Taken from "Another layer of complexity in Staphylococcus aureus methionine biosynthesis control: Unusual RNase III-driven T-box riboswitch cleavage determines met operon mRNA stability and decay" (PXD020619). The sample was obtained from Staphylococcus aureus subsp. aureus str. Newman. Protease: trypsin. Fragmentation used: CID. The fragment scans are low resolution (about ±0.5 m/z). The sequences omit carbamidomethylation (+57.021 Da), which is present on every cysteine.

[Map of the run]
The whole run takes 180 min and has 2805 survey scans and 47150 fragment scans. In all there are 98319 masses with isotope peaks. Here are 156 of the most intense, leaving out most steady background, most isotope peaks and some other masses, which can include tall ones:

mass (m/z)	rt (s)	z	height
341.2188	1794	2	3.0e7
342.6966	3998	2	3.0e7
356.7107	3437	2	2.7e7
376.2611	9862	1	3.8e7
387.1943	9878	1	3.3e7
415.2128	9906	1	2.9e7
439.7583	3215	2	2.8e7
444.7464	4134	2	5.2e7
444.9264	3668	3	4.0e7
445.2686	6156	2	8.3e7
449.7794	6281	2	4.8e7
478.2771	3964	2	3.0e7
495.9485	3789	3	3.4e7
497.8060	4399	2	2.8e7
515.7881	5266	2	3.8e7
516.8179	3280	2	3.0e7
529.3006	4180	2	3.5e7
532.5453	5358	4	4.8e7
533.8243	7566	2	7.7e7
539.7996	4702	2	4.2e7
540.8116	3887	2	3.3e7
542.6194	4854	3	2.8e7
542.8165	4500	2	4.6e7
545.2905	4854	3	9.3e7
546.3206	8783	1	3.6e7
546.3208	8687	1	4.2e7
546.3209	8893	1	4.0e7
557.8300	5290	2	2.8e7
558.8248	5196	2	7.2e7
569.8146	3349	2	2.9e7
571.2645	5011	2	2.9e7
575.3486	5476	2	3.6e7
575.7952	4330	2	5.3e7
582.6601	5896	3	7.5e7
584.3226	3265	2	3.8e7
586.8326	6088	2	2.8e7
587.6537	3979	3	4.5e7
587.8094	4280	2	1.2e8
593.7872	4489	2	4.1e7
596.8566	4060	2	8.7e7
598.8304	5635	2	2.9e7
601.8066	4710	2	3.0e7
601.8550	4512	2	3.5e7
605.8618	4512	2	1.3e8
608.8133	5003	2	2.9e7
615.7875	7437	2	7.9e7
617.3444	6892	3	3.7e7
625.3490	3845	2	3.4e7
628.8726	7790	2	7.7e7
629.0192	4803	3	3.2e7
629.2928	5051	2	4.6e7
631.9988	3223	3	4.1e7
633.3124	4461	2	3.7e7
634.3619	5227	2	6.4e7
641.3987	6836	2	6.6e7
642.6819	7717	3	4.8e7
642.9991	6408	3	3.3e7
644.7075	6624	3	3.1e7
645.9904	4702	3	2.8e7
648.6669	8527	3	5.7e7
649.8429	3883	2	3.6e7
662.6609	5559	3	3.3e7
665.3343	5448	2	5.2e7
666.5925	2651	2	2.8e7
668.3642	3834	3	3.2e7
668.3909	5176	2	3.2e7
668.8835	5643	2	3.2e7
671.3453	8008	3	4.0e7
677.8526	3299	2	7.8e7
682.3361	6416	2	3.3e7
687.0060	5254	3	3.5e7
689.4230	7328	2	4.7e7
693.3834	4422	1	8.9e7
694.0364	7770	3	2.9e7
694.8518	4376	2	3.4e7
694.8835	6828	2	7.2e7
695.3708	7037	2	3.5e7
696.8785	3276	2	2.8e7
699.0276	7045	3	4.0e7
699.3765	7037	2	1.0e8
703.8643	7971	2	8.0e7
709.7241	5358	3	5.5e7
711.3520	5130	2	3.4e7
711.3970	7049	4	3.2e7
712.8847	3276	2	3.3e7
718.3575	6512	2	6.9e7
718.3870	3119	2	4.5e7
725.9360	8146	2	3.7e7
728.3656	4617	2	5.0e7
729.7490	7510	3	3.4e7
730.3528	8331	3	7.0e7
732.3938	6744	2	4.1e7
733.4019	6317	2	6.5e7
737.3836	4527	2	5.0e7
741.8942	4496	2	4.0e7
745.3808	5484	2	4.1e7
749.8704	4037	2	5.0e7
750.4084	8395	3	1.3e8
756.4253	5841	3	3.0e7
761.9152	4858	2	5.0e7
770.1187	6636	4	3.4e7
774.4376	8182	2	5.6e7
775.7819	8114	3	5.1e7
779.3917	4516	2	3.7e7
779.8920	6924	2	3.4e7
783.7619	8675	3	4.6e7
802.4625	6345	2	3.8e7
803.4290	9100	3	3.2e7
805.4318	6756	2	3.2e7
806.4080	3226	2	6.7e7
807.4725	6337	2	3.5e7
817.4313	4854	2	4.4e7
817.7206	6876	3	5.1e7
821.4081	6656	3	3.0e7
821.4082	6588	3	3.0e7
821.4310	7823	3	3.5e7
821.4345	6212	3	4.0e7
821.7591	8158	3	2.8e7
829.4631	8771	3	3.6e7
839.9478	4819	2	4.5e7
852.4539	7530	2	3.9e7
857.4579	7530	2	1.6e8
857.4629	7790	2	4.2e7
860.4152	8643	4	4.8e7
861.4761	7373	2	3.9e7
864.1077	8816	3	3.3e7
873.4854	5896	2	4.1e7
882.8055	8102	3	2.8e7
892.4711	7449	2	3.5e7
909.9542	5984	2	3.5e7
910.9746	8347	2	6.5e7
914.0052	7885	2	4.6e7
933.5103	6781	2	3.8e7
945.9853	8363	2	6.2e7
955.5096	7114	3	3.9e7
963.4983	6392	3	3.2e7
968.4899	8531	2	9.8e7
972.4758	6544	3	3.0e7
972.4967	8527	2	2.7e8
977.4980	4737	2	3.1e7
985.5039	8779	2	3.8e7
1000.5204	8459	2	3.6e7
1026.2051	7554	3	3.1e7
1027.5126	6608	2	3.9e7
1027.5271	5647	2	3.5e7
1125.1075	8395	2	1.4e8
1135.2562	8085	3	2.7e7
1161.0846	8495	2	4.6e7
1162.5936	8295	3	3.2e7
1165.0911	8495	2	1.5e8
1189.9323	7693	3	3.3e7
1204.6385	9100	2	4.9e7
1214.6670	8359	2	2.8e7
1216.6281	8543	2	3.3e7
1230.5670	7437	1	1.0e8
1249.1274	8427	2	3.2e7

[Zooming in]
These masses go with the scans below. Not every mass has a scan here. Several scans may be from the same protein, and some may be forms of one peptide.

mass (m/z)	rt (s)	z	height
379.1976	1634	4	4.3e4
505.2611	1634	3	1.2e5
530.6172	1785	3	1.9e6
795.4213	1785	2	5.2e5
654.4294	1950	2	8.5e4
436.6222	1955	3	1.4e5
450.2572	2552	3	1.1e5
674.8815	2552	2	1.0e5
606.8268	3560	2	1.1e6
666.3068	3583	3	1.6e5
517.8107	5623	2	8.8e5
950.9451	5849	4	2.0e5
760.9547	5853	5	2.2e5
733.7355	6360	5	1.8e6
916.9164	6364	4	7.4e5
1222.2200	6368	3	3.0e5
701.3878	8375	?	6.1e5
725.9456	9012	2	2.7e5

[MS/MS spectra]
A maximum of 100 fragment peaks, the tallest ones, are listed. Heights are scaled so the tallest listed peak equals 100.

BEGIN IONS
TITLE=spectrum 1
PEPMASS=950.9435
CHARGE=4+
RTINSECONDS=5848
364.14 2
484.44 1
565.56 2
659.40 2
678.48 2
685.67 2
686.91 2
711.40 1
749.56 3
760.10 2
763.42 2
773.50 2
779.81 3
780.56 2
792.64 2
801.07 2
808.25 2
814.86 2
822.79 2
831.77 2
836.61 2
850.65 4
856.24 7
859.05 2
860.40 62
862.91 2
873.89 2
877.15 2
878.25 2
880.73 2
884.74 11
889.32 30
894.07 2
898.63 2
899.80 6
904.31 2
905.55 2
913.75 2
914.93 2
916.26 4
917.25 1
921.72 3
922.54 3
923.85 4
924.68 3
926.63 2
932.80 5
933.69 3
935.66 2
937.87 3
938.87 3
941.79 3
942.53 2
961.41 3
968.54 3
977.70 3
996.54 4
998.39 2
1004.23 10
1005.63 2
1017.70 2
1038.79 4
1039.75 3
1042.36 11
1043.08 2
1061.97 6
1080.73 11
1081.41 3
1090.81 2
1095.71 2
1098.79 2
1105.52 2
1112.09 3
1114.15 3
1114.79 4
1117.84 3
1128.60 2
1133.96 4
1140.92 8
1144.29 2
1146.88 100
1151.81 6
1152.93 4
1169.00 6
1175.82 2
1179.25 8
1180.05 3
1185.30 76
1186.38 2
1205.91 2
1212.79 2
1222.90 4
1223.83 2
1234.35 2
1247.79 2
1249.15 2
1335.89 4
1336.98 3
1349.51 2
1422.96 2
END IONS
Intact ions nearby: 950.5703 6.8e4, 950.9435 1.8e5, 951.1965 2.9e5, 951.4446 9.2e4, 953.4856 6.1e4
Suggested sequence: TFDPTDDQGQFFDR(+10)GESYQPVIFYHDEHQK(+8)K(+8)
P(correct): 98%
Other possibilities: none found
Peak identities:
364.14 → b3
860.40 → b15-H2O²⁺
1004.23 → y24³⁺
1042.36 → y25³⁺
1080.73 → y26³⁺
1144.29 → y18²⁺
1146.88 → y28³⁺
1185.30 → y29³⁺

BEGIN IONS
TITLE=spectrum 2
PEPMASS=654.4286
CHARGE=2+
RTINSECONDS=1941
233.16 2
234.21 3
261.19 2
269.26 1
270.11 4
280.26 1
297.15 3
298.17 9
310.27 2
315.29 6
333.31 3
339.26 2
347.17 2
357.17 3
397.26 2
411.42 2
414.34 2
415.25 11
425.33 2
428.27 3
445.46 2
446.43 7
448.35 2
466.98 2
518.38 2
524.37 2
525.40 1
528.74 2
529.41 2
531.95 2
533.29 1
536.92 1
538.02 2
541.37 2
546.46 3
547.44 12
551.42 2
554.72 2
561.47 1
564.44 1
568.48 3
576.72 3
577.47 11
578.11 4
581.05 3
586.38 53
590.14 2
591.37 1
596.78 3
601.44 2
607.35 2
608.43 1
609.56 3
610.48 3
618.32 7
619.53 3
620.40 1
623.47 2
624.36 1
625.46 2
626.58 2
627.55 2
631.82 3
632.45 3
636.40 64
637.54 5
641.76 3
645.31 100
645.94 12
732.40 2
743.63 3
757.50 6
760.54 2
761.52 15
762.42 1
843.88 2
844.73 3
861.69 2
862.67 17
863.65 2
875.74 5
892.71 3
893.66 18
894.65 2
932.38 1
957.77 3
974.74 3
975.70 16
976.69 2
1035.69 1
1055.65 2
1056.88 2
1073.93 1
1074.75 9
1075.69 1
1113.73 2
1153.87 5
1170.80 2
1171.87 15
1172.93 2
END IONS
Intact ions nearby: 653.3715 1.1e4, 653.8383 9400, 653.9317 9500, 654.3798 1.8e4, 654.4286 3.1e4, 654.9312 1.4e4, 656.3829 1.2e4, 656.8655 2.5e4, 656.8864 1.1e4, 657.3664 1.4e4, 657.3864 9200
Suggested sequence: K(+8)PVITPIK(+8)PYK(+8)
P(correct): 99%
Other possibilities: none found
Peak identities:
234.21 → b2
315.29 → b3-H2O
333.31 → b3
397.26 → y3-H2O
415.25 → y3
446.43 → b4
529.41 → b5-H2O
538.02 → y9²⁺
547.44 → b5
551.42 → y4
577.47 → b10²⁺ or y10-H2O²⁺
586.38 → y10²⁺
645.31 → parent-H2O²⁺
757.50 → b7
761.52 → y6
762.42 → y6 isotope
862.67 → y7
863.65 → y7 isotope
875.74 → b8-H2O
893.66 → b8
894.65 → b8 isotope
957.77 → y8-H2O
975.70 → y8
976.69 → y8 isotope
1074.75 → y9
1075.69 → y9 isotope
1171.87 → y10
1172.93 → y10 isotope

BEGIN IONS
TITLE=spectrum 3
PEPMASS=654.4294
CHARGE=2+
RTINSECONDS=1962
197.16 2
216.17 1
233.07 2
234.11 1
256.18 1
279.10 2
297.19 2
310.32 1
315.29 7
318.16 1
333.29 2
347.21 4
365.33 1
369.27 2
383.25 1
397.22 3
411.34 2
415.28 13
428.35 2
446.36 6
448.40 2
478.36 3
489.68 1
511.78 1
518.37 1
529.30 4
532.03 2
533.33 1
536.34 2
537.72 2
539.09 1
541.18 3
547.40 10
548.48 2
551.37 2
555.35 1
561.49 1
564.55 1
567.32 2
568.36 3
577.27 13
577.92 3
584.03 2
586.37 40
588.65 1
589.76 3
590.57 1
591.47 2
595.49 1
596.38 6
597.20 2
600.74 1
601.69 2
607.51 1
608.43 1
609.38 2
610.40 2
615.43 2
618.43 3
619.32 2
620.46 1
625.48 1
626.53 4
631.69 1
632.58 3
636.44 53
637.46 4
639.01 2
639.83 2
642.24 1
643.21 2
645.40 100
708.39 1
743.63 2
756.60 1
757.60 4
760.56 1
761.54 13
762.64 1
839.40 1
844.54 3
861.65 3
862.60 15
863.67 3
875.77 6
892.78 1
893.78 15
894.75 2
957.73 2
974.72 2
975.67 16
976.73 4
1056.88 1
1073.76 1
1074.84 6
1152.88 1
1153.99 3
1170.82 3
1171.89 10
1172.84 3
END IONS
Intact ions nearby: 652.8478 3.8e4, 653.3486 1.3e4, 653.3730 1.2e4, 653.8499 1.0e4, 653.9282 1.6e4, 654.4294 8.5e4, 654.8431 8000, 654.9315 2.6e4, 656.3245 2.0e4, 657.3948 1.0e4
The same precursor as scan 2 and at about the same time. The peaks in common include that scan's y3, y4, y6, y7, y8, y9, y10 and y10²⁺.
Suggested sequence: K(+8)PVITPIK(+8)PYK(+8)
P(correct): 99%
Other possibilities: none found
Peak identities:
315.29 → b3-H2O
333.29 → b3
397.22 → y3-H2O
415.28 → y3
428.35 → b4-H2O
446.36 → b4
547.40 → b5
548.48 → b5 isotope
551.37 → y4
577.27 → b10²⁺ or y10-H2O²⁺
586.37 → y10²⁺
626.53 → b6-H2O
645.40 → parent-H2O²⁺
743.63 → y6-H2O
757.60 → b7
761.54 → y6
762.64 → y6 isotope
844.54 → y7-H2O
862.60 → y7
863.67 → y7 isotope
875.77 → b8-H2O
893.78 → b8
894.75 → b8 isotope
975.67 → y8
976.73 → y8 isotope
1074.84 → y9
1171.89 → y10
1172.84 → y10 isotope

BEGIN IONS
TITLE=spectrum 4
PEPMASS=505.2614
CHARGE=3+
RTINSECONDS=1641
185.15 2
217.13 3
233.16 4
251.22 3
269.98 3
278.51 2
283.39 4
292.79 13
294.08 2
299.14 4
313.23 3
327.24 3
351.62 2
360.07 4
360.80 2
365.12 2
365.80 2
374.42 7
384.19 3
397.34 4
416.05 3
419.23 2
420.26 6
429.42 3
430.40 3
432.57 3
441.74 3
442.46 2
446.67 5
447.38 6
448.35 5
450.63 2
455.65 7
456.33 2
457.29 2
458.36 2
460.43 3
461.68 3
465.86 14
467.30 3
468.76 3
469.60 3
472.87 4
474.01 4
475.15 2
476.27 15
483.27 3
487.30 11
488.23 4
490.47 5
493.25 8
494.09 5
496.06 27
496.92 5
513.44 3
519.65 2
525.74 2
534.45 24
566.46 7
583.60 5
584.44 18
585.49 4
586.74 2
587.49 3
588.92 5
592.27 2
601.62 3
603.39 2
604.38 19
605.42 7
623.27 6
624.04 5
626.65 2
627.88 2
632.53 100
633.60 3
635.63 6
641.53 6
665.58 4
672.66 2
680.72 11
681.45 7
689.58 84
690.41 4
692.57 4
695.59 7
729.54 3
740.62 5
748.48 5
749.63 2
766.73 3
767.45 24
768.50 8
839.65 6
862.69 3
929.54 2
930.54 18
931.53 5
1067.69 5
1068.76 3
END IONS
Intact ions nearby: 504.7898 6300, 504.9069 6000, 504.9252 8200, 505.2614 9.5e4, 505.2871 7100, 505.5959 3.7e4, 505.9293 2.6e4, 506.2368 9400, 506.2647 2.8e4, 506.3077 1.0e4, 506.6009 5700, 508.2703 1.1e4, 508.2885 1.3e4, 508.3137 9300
Suggested sequence: K(+8)NPVHYYQYQR(+10)
P(correct): 99%
Other possibilities: none found
Peak identities:
185.15 → y1
251.22 → b2
292.79 → b5²⁺
313.23 → y2
447.38 → b4
458.36 → y3-H2O
465.86 → y6²⁺
476.27 → y3
534.45 → y7²⁺
584.44 → b5
585.49 → b5 isotope
604.38 → y4
605.42 → y4 isotope
632.53 → y9²⁺
689.58 → y10²⁺
767.45 → y5
768.50 → y5 isotope
930.54 → y6
931.53 → y6 isotope

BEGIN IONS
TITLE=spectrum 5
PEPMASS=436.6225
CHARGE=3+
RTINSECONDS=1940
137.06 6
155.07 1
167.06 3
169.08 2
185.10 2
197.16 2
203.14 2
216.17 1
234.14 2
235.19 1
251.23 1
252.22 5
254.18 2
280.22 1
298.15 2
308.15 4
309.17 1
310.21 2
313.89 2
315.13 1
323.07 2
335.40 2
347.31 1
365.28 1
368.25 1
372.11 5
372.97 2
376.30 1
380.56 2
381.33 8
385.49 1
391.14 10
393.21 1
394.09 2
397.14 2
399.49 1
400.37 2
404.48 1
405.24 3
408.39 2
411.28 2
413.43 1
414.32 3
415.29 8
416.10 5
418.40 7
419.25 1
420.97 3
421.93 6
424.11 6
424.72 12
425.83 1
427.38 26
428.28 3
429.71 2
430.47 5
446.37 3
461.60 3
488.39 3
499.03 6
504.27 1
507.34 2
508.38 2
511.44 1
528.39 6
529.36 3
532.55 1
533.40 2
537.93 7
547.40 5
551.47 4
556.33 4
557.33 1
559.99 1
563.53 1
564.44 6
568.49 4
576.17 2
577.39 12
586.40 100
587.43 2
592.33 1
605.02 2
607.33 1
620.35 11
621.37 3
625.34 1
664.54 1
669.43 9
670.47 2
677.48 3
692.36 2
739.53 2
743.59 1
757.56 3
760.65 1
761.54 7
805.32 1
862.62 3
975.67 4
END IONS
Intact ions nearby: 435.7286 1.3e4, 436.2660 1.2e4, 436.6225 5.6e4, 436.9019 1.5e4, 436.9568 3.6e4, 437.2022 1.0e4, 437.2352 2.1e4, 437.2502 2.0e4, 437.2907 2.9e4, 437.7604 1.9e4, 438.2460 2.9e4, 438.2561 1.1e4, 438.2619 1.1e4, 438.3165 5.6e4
The same neutral mass as scan 3, in a different charge state and at about the same time. The peaks in common include scan 3's b5, b7, y3, y4, y6, y7, y8 and y10²⁺.
Suggested sequence: K(+8)PVITPIK(+8)PYK(+8)
P(correct): 99%
Other possibilities: none found
Peak identities:
234.14 → b2
381.33 → y6²⁺
415.29 → y3
446.37 → b4
488.39 → y8²⁺
537.93 → y9²⁺
547.40 → b5
551.47 → y4
577.39 → b10²⁺ or y10-H2O²⁺
586.40 → y10²⁺
757.56 → b7
761.54 → y6
862.62 → y7
975.67 → y8

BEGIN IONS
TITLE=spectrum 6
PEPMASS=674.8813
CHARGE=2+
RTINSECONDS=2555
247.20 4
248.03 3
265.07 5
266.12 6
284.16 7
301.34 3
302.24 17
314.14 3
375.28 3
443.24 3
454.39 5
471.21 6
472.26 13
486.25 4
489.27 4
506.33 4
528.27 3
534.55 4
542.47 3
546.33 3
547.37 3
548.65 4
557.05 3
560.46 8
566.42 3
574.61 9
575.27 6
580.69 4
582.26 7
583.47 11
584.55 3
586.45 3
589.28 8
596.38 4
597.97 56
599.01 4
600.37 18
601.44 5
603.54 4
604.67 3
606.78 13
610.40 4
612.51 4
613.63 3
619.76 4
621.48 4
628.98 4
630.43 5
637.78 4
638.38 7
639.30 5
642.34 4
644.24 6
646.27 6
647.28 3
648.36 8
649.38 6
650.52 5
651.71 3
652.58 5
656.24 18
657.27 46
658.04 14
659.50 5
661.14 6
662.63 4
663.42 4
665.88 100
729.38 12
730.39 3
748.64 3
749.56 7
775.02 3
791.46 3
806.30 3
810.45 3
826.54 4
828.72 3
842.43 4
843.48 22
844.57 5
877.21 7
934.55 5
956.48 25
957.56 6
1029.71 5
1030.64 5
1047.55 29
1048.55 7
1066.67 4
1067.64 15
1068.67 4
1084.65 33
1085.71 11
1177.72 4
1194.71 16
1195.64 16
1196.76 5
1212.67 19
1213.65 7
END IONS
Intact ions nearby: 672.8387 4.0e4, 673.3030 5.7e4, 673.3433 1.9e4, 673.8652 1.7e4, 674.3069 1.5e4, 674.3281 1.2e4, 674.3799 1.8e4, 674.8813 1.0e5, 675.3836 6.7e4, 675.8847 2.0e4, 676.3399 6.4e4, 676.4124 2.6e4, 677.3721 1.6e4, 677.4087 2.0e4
Suggested sequence: K(+8)QQLNEQGIFK(+8)
P(correct): 99%
Other possibilities: none found
Peak identities:
247.20 → b2-H2O
284.16 → y2-H2O
302.24 → y2
375.28 → b3-H2O
472.26 → y4
489.27 → b4-NH3
506.33 → b4
597.97 → b10²⁺ or y10-H2O²⁺
600.37 → y5
601.44 → y5 isotope
606.78 → y10²⁺
665.88 → parent-H2O²⁺
729.38 → y6
730.39 → y6 isotope
749.56 → b6
843.48 → y7
844.57 → y7 isotope
934.55 → b8
956.48 → y8
957.56 → y8 isotope
1047.55 → b9
1048.55 → b9 isotope
1066.67 → y9-H2O
1067.64 → y9-NH3
1068.67 → y9-NH3 isotope
1084.65 → y9
1085.71 → y9 isotope
1177.72 → b10-NH3
1194.71 → b10
1195.64 → y10-NH3
1196.76 → y10-NH3 isotope
1212.67 → y10
1213.65 → y10 isotope

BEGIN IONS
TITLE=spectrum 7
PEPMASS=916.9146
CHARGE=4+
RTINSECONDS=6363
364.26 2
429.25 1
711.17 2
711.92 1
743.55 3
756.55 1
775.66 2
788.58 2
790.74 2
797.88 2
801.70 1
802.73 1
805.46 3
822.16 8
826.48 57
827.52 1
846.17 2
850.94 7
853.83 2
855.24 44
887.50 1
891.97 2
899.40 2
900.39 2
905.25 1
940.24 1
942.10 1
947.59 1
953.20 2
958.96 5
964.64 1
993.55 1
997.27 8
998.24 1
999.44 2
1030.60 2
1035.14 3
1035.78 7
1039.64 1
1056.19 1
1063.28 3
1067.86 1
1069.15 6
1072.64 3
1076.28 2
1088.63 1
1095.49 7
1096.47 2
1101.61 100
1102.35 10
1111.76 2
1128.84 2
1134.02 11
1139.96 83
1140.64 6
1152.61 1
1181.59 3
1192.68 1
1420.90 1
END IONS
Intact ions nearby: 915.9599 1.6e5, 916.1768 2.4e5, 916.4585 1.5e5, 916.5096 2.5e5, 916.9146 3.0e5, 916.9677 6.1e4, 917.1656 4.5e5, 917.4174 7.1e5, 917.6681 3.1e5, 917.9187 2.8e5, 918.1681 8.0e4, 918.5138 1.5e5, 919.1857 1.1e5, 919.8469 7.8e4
Compared with scan 1, this peptide measures about 136.12 Da lighter. Moved by the same mass, divided by the ion's charge: scan 1's y25³⁺ to 997.27 (y24³⁺ here), y26³⁺ to 1035.14 (y25³⁺ here), y28³⁺ to 1101.61 (y27³⁺ here), y29³⁺ to 1139.96 (y28³⁺ here).
Suggested sequence: TFDPTDDQGQFFDR(+10)GESYQPVIFYHDEHQK(+8)
P(correct): 99%
Other possibilities: none found
Peak identities:
997.27 → y24³⁺
1035.14 → y25³⁺
1069.15 → y26³⁺
1101.61 → y27³⁺
1134.02 → y18²⁺
1139.96 → y28³⁺

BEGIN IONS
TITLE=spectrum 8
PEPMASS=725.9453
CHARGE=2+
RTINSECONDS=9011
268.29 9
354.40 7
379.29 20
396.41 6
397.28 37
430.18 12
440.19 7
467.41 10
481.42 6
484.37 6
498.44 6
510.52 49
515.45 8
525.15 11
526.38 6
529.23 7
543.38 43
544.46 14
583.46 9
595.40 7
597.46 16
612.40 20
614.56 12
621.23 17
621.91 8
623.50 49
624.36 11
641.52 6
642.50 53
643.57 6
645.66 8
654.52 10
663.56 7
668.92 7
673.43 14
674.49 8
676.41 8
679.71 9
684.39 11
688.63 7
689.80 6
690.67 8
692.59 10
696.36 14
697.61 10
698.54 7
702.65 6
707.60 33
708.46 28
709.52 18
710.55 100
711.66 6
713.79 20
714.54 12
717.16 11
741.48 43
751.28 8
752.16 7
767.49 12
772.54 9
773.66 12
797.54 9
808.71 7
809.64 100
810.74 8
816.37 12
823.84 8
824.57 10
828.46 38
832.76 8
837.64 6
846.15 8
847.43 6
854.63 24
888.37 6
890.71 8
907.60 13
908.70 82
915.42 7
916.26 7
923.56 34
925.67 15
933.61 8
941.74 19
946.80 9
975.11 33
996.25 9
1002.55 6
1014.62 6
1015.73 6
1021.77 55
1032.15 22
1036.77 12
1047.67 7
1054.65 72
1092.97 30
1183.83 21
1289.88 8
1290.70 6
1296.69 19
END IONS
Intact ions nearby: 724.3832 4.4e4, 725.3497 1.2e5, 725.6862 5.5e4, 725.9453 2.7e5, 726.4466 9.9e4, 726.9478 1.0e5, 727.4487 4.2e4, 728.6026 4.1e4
Suggested sequence: GGLMALVVSLIELK(+8)
P(correct): 99%
Other possibilities: none found
Peak identities:
268.29 → y2
379.29 → y3-H2O
397.28 → y3
430.18 → b5
510.52 → y4
515.45 → a6
543.38 → b6
544.46 → b6 isotope
612.40 → y11²⁺
623.50 → y5
642.50 → b7
643.57 → b7 isotope
692.59 → y6-H2O
697.61 → y13²⁺
710.55 → y6
711.66 → y6 isotope
717.16 → parent-H2O²⁺
741.48 → b8
809.64 → y7
810.74 → y7 isotope
828.46 → b9
890.71 → y8-H2O
908.70 → y8
923.56 → b10-H2O
941.74 → b10
1021.77 → y9
1036.77 → b11-H2O
1054.65 → b11
1092.97 → y10
1183.83 → b12
1296.69 → b13

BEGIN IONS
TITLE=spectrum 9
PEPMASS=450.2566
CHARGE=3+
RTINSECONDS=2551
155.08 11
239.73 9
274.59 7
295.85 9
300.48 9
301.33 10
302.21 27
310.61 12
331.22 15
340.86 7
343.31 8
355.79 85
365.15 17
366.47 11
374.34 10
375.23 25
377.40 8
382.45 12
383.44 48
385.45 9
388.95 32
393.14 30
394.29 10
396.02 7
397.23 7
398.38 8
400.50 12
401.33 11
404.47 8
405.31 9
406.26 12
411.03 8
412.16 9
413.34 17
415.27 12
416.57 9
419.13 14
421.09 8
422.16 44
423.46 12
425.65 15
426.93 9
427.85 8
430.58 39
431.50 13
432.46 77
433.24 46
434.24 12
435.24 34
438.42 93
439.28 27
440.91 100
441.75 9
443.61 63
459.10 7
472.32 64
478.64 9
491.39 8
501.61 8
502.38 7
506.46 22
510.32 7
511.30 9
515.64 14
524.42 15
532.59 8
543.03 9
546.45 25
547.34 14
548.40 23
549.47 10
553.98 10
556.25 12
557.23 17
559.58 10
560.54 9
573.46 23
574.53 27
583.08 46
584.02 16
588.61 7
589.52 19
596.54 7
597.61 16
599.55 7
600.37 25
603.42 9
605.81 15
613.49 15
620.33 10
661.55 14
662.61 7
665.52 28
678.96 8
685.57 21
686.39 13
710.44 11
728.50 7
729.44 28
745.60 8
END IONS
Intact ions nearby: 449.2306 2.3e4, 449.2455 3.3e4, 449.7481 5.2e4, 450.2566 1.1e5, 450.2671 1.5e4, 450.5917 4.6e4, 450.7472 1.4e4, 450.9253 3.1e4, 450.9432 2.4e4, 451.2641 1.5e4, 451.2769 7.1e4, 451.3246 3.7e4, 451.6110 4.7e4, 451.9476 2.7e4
Same neutral mass as scan 6, at another charge and at about the same time. Shared peaks include that scan's y2, y4, y5 and y6.
Suggested sequence: K(+8)QQLNEQGIFK(+8)
P(correct): 99%
Other possibilities: none found
Peak identities:
155.08 → y1
302.21 → y2
365.15 → y6²⁺ or a3
375.23 → b6²⁺ or b3-H2O
397.23 → y3-H2O
415.27 → y3
422.16 → y7²⁺
472.32 → y4
524.42 → b9²⁺
543.03 → y9²⁺
600.37 → y5
620.33 → b5
729.44 → y6

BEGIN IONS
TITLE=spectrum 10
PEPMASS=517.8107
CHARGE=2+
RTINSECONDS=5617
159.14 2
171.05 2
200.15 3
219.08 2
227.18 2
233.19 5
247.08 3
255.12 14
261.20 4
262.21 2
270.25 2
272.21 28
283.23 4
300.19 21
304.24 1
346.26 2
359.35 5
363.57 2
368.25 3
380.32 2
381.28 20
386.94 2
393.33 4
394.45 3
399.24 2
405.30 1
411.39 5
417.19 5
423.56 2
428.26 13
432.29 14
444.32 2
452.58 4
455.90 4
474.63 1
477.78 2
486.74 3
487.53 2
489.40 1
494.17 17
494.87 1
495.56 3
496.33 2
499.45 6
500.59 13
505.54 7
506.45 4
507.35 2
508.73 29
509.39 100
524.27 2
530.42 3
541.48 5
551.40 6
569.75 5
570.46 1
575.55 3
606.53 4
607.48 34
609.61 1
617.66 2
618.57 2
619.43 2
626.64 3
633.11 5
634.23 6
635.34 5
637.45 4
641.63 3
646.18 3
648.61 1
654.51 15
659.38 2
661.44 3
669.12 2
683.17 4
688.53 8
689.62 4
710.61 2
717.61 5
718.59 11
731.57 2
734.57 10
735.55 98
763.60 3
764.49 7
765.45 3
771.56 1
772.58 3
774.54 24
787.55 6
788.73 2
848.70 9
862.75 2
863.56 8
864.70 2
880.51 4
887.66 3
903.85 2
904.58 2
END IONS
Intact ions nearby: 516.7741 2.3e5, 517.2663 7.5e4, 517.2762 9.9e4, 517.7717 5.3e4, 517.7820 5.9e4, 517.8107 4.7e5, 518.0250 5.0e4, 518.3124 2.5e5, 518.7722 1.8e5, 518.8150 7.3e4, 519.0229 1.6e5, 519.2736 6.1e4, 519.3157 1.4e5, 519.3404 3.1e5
Suggested sequence: WLQILPEK(+8)
P(correct): 99%
Other possibilities: none found
Peak identities:
272.21 → a2
300.19 → b2
381.28 → y3
428.26 → b3
494.17 → y4
508.73 → parent-H2O²⁺
541.48 → b4
607.48 → y5
637.45 → b5-NH3
654.51 → b5
734.57 → b6-NH3
735.55 → y6
848.70 → y7
863.56 → b7-NH3
864.70 → b7-NH3 isotope
880.51 → b7

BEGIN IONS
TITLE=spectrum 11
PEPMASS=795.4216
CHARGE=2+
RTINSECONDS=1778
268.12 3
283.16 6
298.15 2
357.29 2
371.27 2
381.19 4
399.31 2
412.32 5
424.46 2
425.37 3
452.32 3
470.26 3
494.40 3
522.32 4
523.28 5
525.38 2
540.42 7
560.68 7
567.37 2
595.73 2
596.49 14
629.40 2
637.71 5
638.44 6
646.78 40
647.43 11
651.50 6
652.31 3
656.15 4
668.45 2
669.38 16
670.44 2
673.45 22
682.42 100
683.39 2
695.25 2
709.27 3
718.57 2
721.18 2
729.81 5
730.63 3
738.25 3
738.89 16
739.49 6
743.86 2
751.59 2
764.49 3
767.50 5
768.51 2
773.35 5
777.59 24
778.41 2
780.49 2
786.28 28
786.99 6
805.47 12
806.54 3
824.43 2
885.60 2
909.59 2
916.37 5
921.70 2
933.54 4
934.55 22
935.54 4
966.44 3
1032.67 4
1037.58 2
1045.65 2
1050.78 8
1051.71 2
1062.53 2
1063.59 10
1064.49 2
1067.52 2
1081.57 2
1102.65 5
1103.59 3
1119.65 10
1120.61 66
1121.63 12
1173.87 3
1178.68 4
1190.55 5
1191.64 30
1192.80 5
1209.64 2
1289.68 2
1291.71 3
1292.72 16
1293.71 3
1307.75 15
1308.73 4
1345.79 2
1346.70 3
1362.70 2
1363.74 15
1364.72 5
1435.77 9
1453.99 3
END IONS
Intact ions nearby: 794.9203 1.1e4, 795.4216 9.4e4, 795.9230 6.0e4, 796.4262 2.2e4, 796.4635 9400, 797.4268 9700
Suggested sequence: LLATAGEEK(+8)EQEGAK(+8)
P(correct): 99%
Other possibilities: none found
Peak identities:
283.16 → y3
371.27 → a4
399.31 → b4
412.32 → y4
452.32 → b5-H2O
470.26 → b5
522.32 → y5-H2O
540.42 → y5
596.49 → y11²⁺
638.44 → b7-H2O
646.78 → y12²⁺
669.38 → y6
670.44 → y6 isotope
673.45 → y13-H2O²⁺
682.42 → y13²⁺
738.89 → y14²⁺
767.50 → b8-H2O
768.51 → b8-H2O isotope
786.28 → parent-H2O²⁺
805.47 → y7
806.54 → y7 isotope
934.55 → y8
935.54 → y8 isotope
1032.67 → b10-H2O
1050.78 → b10
1051.71 → b10 isotope
1063.59 → y9
1064.49 → y9 isotope
1102.65 → y10-H2O
1120.61 → y10
1121.63 → y10 isotope
1178.68 → b11
1191.64 → y11
1192.80 → y11 isotope
1289.68 → b12-H2O
1292.72 → y12
1293.71 → y12 isotope
1307.75 → b12
1308.73 → b12 isotope
1345.79 → y13-H2O
1363.74 → y13
1364.72 → b13
1435.77 → b14

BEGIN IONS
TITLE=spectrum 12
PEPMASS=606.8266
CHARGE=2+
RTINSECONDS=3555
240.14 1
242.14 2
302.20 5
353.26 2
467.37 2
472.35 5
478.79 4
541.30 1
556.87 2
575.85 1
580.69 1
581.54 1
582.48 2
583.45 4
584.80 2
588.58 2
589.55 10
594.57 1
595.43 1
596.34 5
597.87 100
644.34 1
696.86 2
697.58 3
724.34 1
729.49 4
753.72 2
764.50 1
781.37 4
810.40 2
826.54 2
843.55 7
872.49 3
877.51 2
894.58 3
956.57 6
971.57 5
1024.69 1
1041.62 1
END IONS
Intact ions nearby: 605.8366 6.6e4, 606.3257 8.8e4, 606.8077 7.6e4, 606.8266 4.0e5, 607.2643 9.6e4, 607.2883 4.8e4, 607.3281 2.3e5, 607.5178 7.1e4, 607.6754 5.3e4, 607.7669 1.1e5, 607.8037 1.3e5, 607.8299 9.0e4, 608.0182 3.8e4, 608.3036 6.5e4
Against scan 9, the neutral mass is about 136.11 Da lighter. Recurring here: scan 9's y2, y4 and y6.
Suggested sequence: QQLNEQGIFK(+8)
P(correct): 99%
Other possibilities: none found
Peak identities:
302.20 → y2
472.35 → y4
478.79 → y8²⁺
583.45 → y5-NH3
596.34 → b5-NH3
597.87 → parent-H2O²⁺
729.49 → y6
781.37 → b7-NH3
843.55 → y7
894.58 → b8-NH3
956.57 → y8

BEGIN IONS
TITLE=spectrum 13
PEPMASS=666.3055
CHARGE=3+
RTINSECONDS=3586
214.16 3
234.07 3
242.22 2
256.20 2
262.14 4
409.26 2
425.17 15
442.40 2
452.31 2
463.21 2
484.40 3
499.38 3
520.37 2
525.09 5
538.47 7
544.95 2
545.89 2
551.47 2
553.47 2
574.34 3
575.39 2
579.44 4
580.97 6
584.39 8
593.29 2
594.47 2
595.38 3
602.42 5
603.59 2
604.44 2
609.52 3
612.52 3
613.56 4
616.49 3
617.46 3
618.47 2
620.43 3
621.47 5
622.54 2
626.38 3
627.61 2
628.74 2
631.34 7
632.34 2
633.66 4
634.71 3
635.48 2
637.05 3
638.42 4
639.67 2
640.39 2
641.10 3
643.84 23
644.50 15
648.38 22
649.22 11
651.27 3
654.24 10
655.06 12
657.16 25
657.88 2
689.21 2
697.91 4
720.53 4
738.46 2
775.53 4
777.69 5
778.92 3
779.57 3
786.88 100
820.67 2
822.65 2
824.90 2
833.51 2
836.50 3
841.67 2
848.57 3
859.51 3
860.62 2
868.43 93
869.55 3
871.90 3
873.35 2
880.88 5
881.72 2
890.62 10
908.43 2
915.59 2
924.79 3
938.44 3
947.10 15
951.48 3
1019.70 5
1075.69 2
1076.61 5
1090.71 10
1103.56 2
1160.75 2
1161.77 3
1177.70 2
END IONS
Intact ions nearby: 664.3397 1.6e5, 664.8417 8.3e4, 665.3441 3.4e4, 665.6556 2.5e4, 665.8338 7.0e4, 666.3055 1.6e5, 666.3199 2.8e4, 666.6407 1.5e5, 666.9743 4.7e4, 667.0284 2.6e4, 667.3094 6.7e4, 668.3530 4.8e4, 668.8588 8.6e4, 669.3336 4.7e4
Suggested sequence: NFYPAEDYHQDYYK(+8)K(+8)
P(correct): 99%
Other possibilities: none found
Peak identities:
262.14 → b2
425.17 → b3
593.29 → b5
786.88 → y12²⁺
868.43 → y13²⁺

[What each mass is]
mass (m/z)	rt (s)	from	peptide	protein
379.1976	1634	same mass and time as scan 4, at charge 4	K(+8)NPVHYYQYQR(+10)	msrA2
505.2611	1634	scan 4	K(+8)NPVHYYQYQR(+10)	msrA2
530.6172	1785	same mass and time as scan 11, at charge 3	LLATAGEEK(+8)EQEGAK(+8)	Probable succinyl-diaminopimelate desuccinylase (A0A0H3K9H0)
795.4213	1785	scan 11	LLATAGEEK(+8)EQEGAK(+8)	Probable succinyl-diaminopimelate desuccinylase (A0A0H3K9H0)
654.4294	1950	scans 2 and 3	K(+8)PVITPIK(+8)PYK(+8)	msrA2
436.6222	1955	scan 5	K(+8)PVITPIK(+8)PYK(+8)	msrA2
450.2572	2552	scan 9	K(+8)QQLNEQGIFK(+8)	msrA2
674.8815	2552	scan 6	K(+8)QQLNEQGIFK(+8)	msrA2
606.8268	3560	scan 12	QQLNEQGIFK(+8)	msrA2
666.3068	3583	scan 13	NFYPAEDYHQDYYK(+8)K(+8)	msrA2
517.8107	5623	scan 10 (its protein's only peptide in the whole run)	WLQILPEK(+8)	DUF402 domain-containing protein (A0A0H3K7F9) (rests on one peptide)
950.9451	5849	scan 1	TFDPTDDQGQFFDR(+10)GESYQPVIFYHDEHQK(+8)K(+8)	msrA2
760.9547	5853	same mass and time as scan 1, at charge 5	TFDPTDDQGQFFDR(+10)GESYQPVIFYHDEHQK(+8)K(+8)	msrA2
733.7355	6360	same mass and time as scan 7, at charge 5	TFDPTDDQGQFFDR(+10)GESYQPVIFYHDEHQK(+8)	msrA2
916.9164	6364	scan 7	TFDPTDDQGQFFDR(+10)GESYQPVIFYHDEHQK(+8)	msrA2
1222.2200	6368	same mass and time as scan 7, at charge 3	TFDPTDDQGQFFDR(+10)GESYQPVIFYHDEHQK(+8)	msrA2
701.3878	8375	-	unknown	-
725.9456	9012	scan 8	GGLMALVVSLIELK(+8)	Probable succinyl-diaminopimelate desuccinylase (A0A0H3K9H0)

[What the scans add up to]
- Scans 1, 2, 3, 4, 5, 6, 7, 9, 12 and 13: 7 peptides of Peptide methionine sulfoxide reductase MsrA 2 (msrA2, P65445). These scans cover residues 78-108 and 114-160 of its 177 residues.
- Scans 8 and 11: 2 peptides of Probable succinyl-diaminopimelate desuccinylase (NWMN_1929, A0A0H3K9H0). These scans cover residues 129-142 and 154-168 of its 428 residues.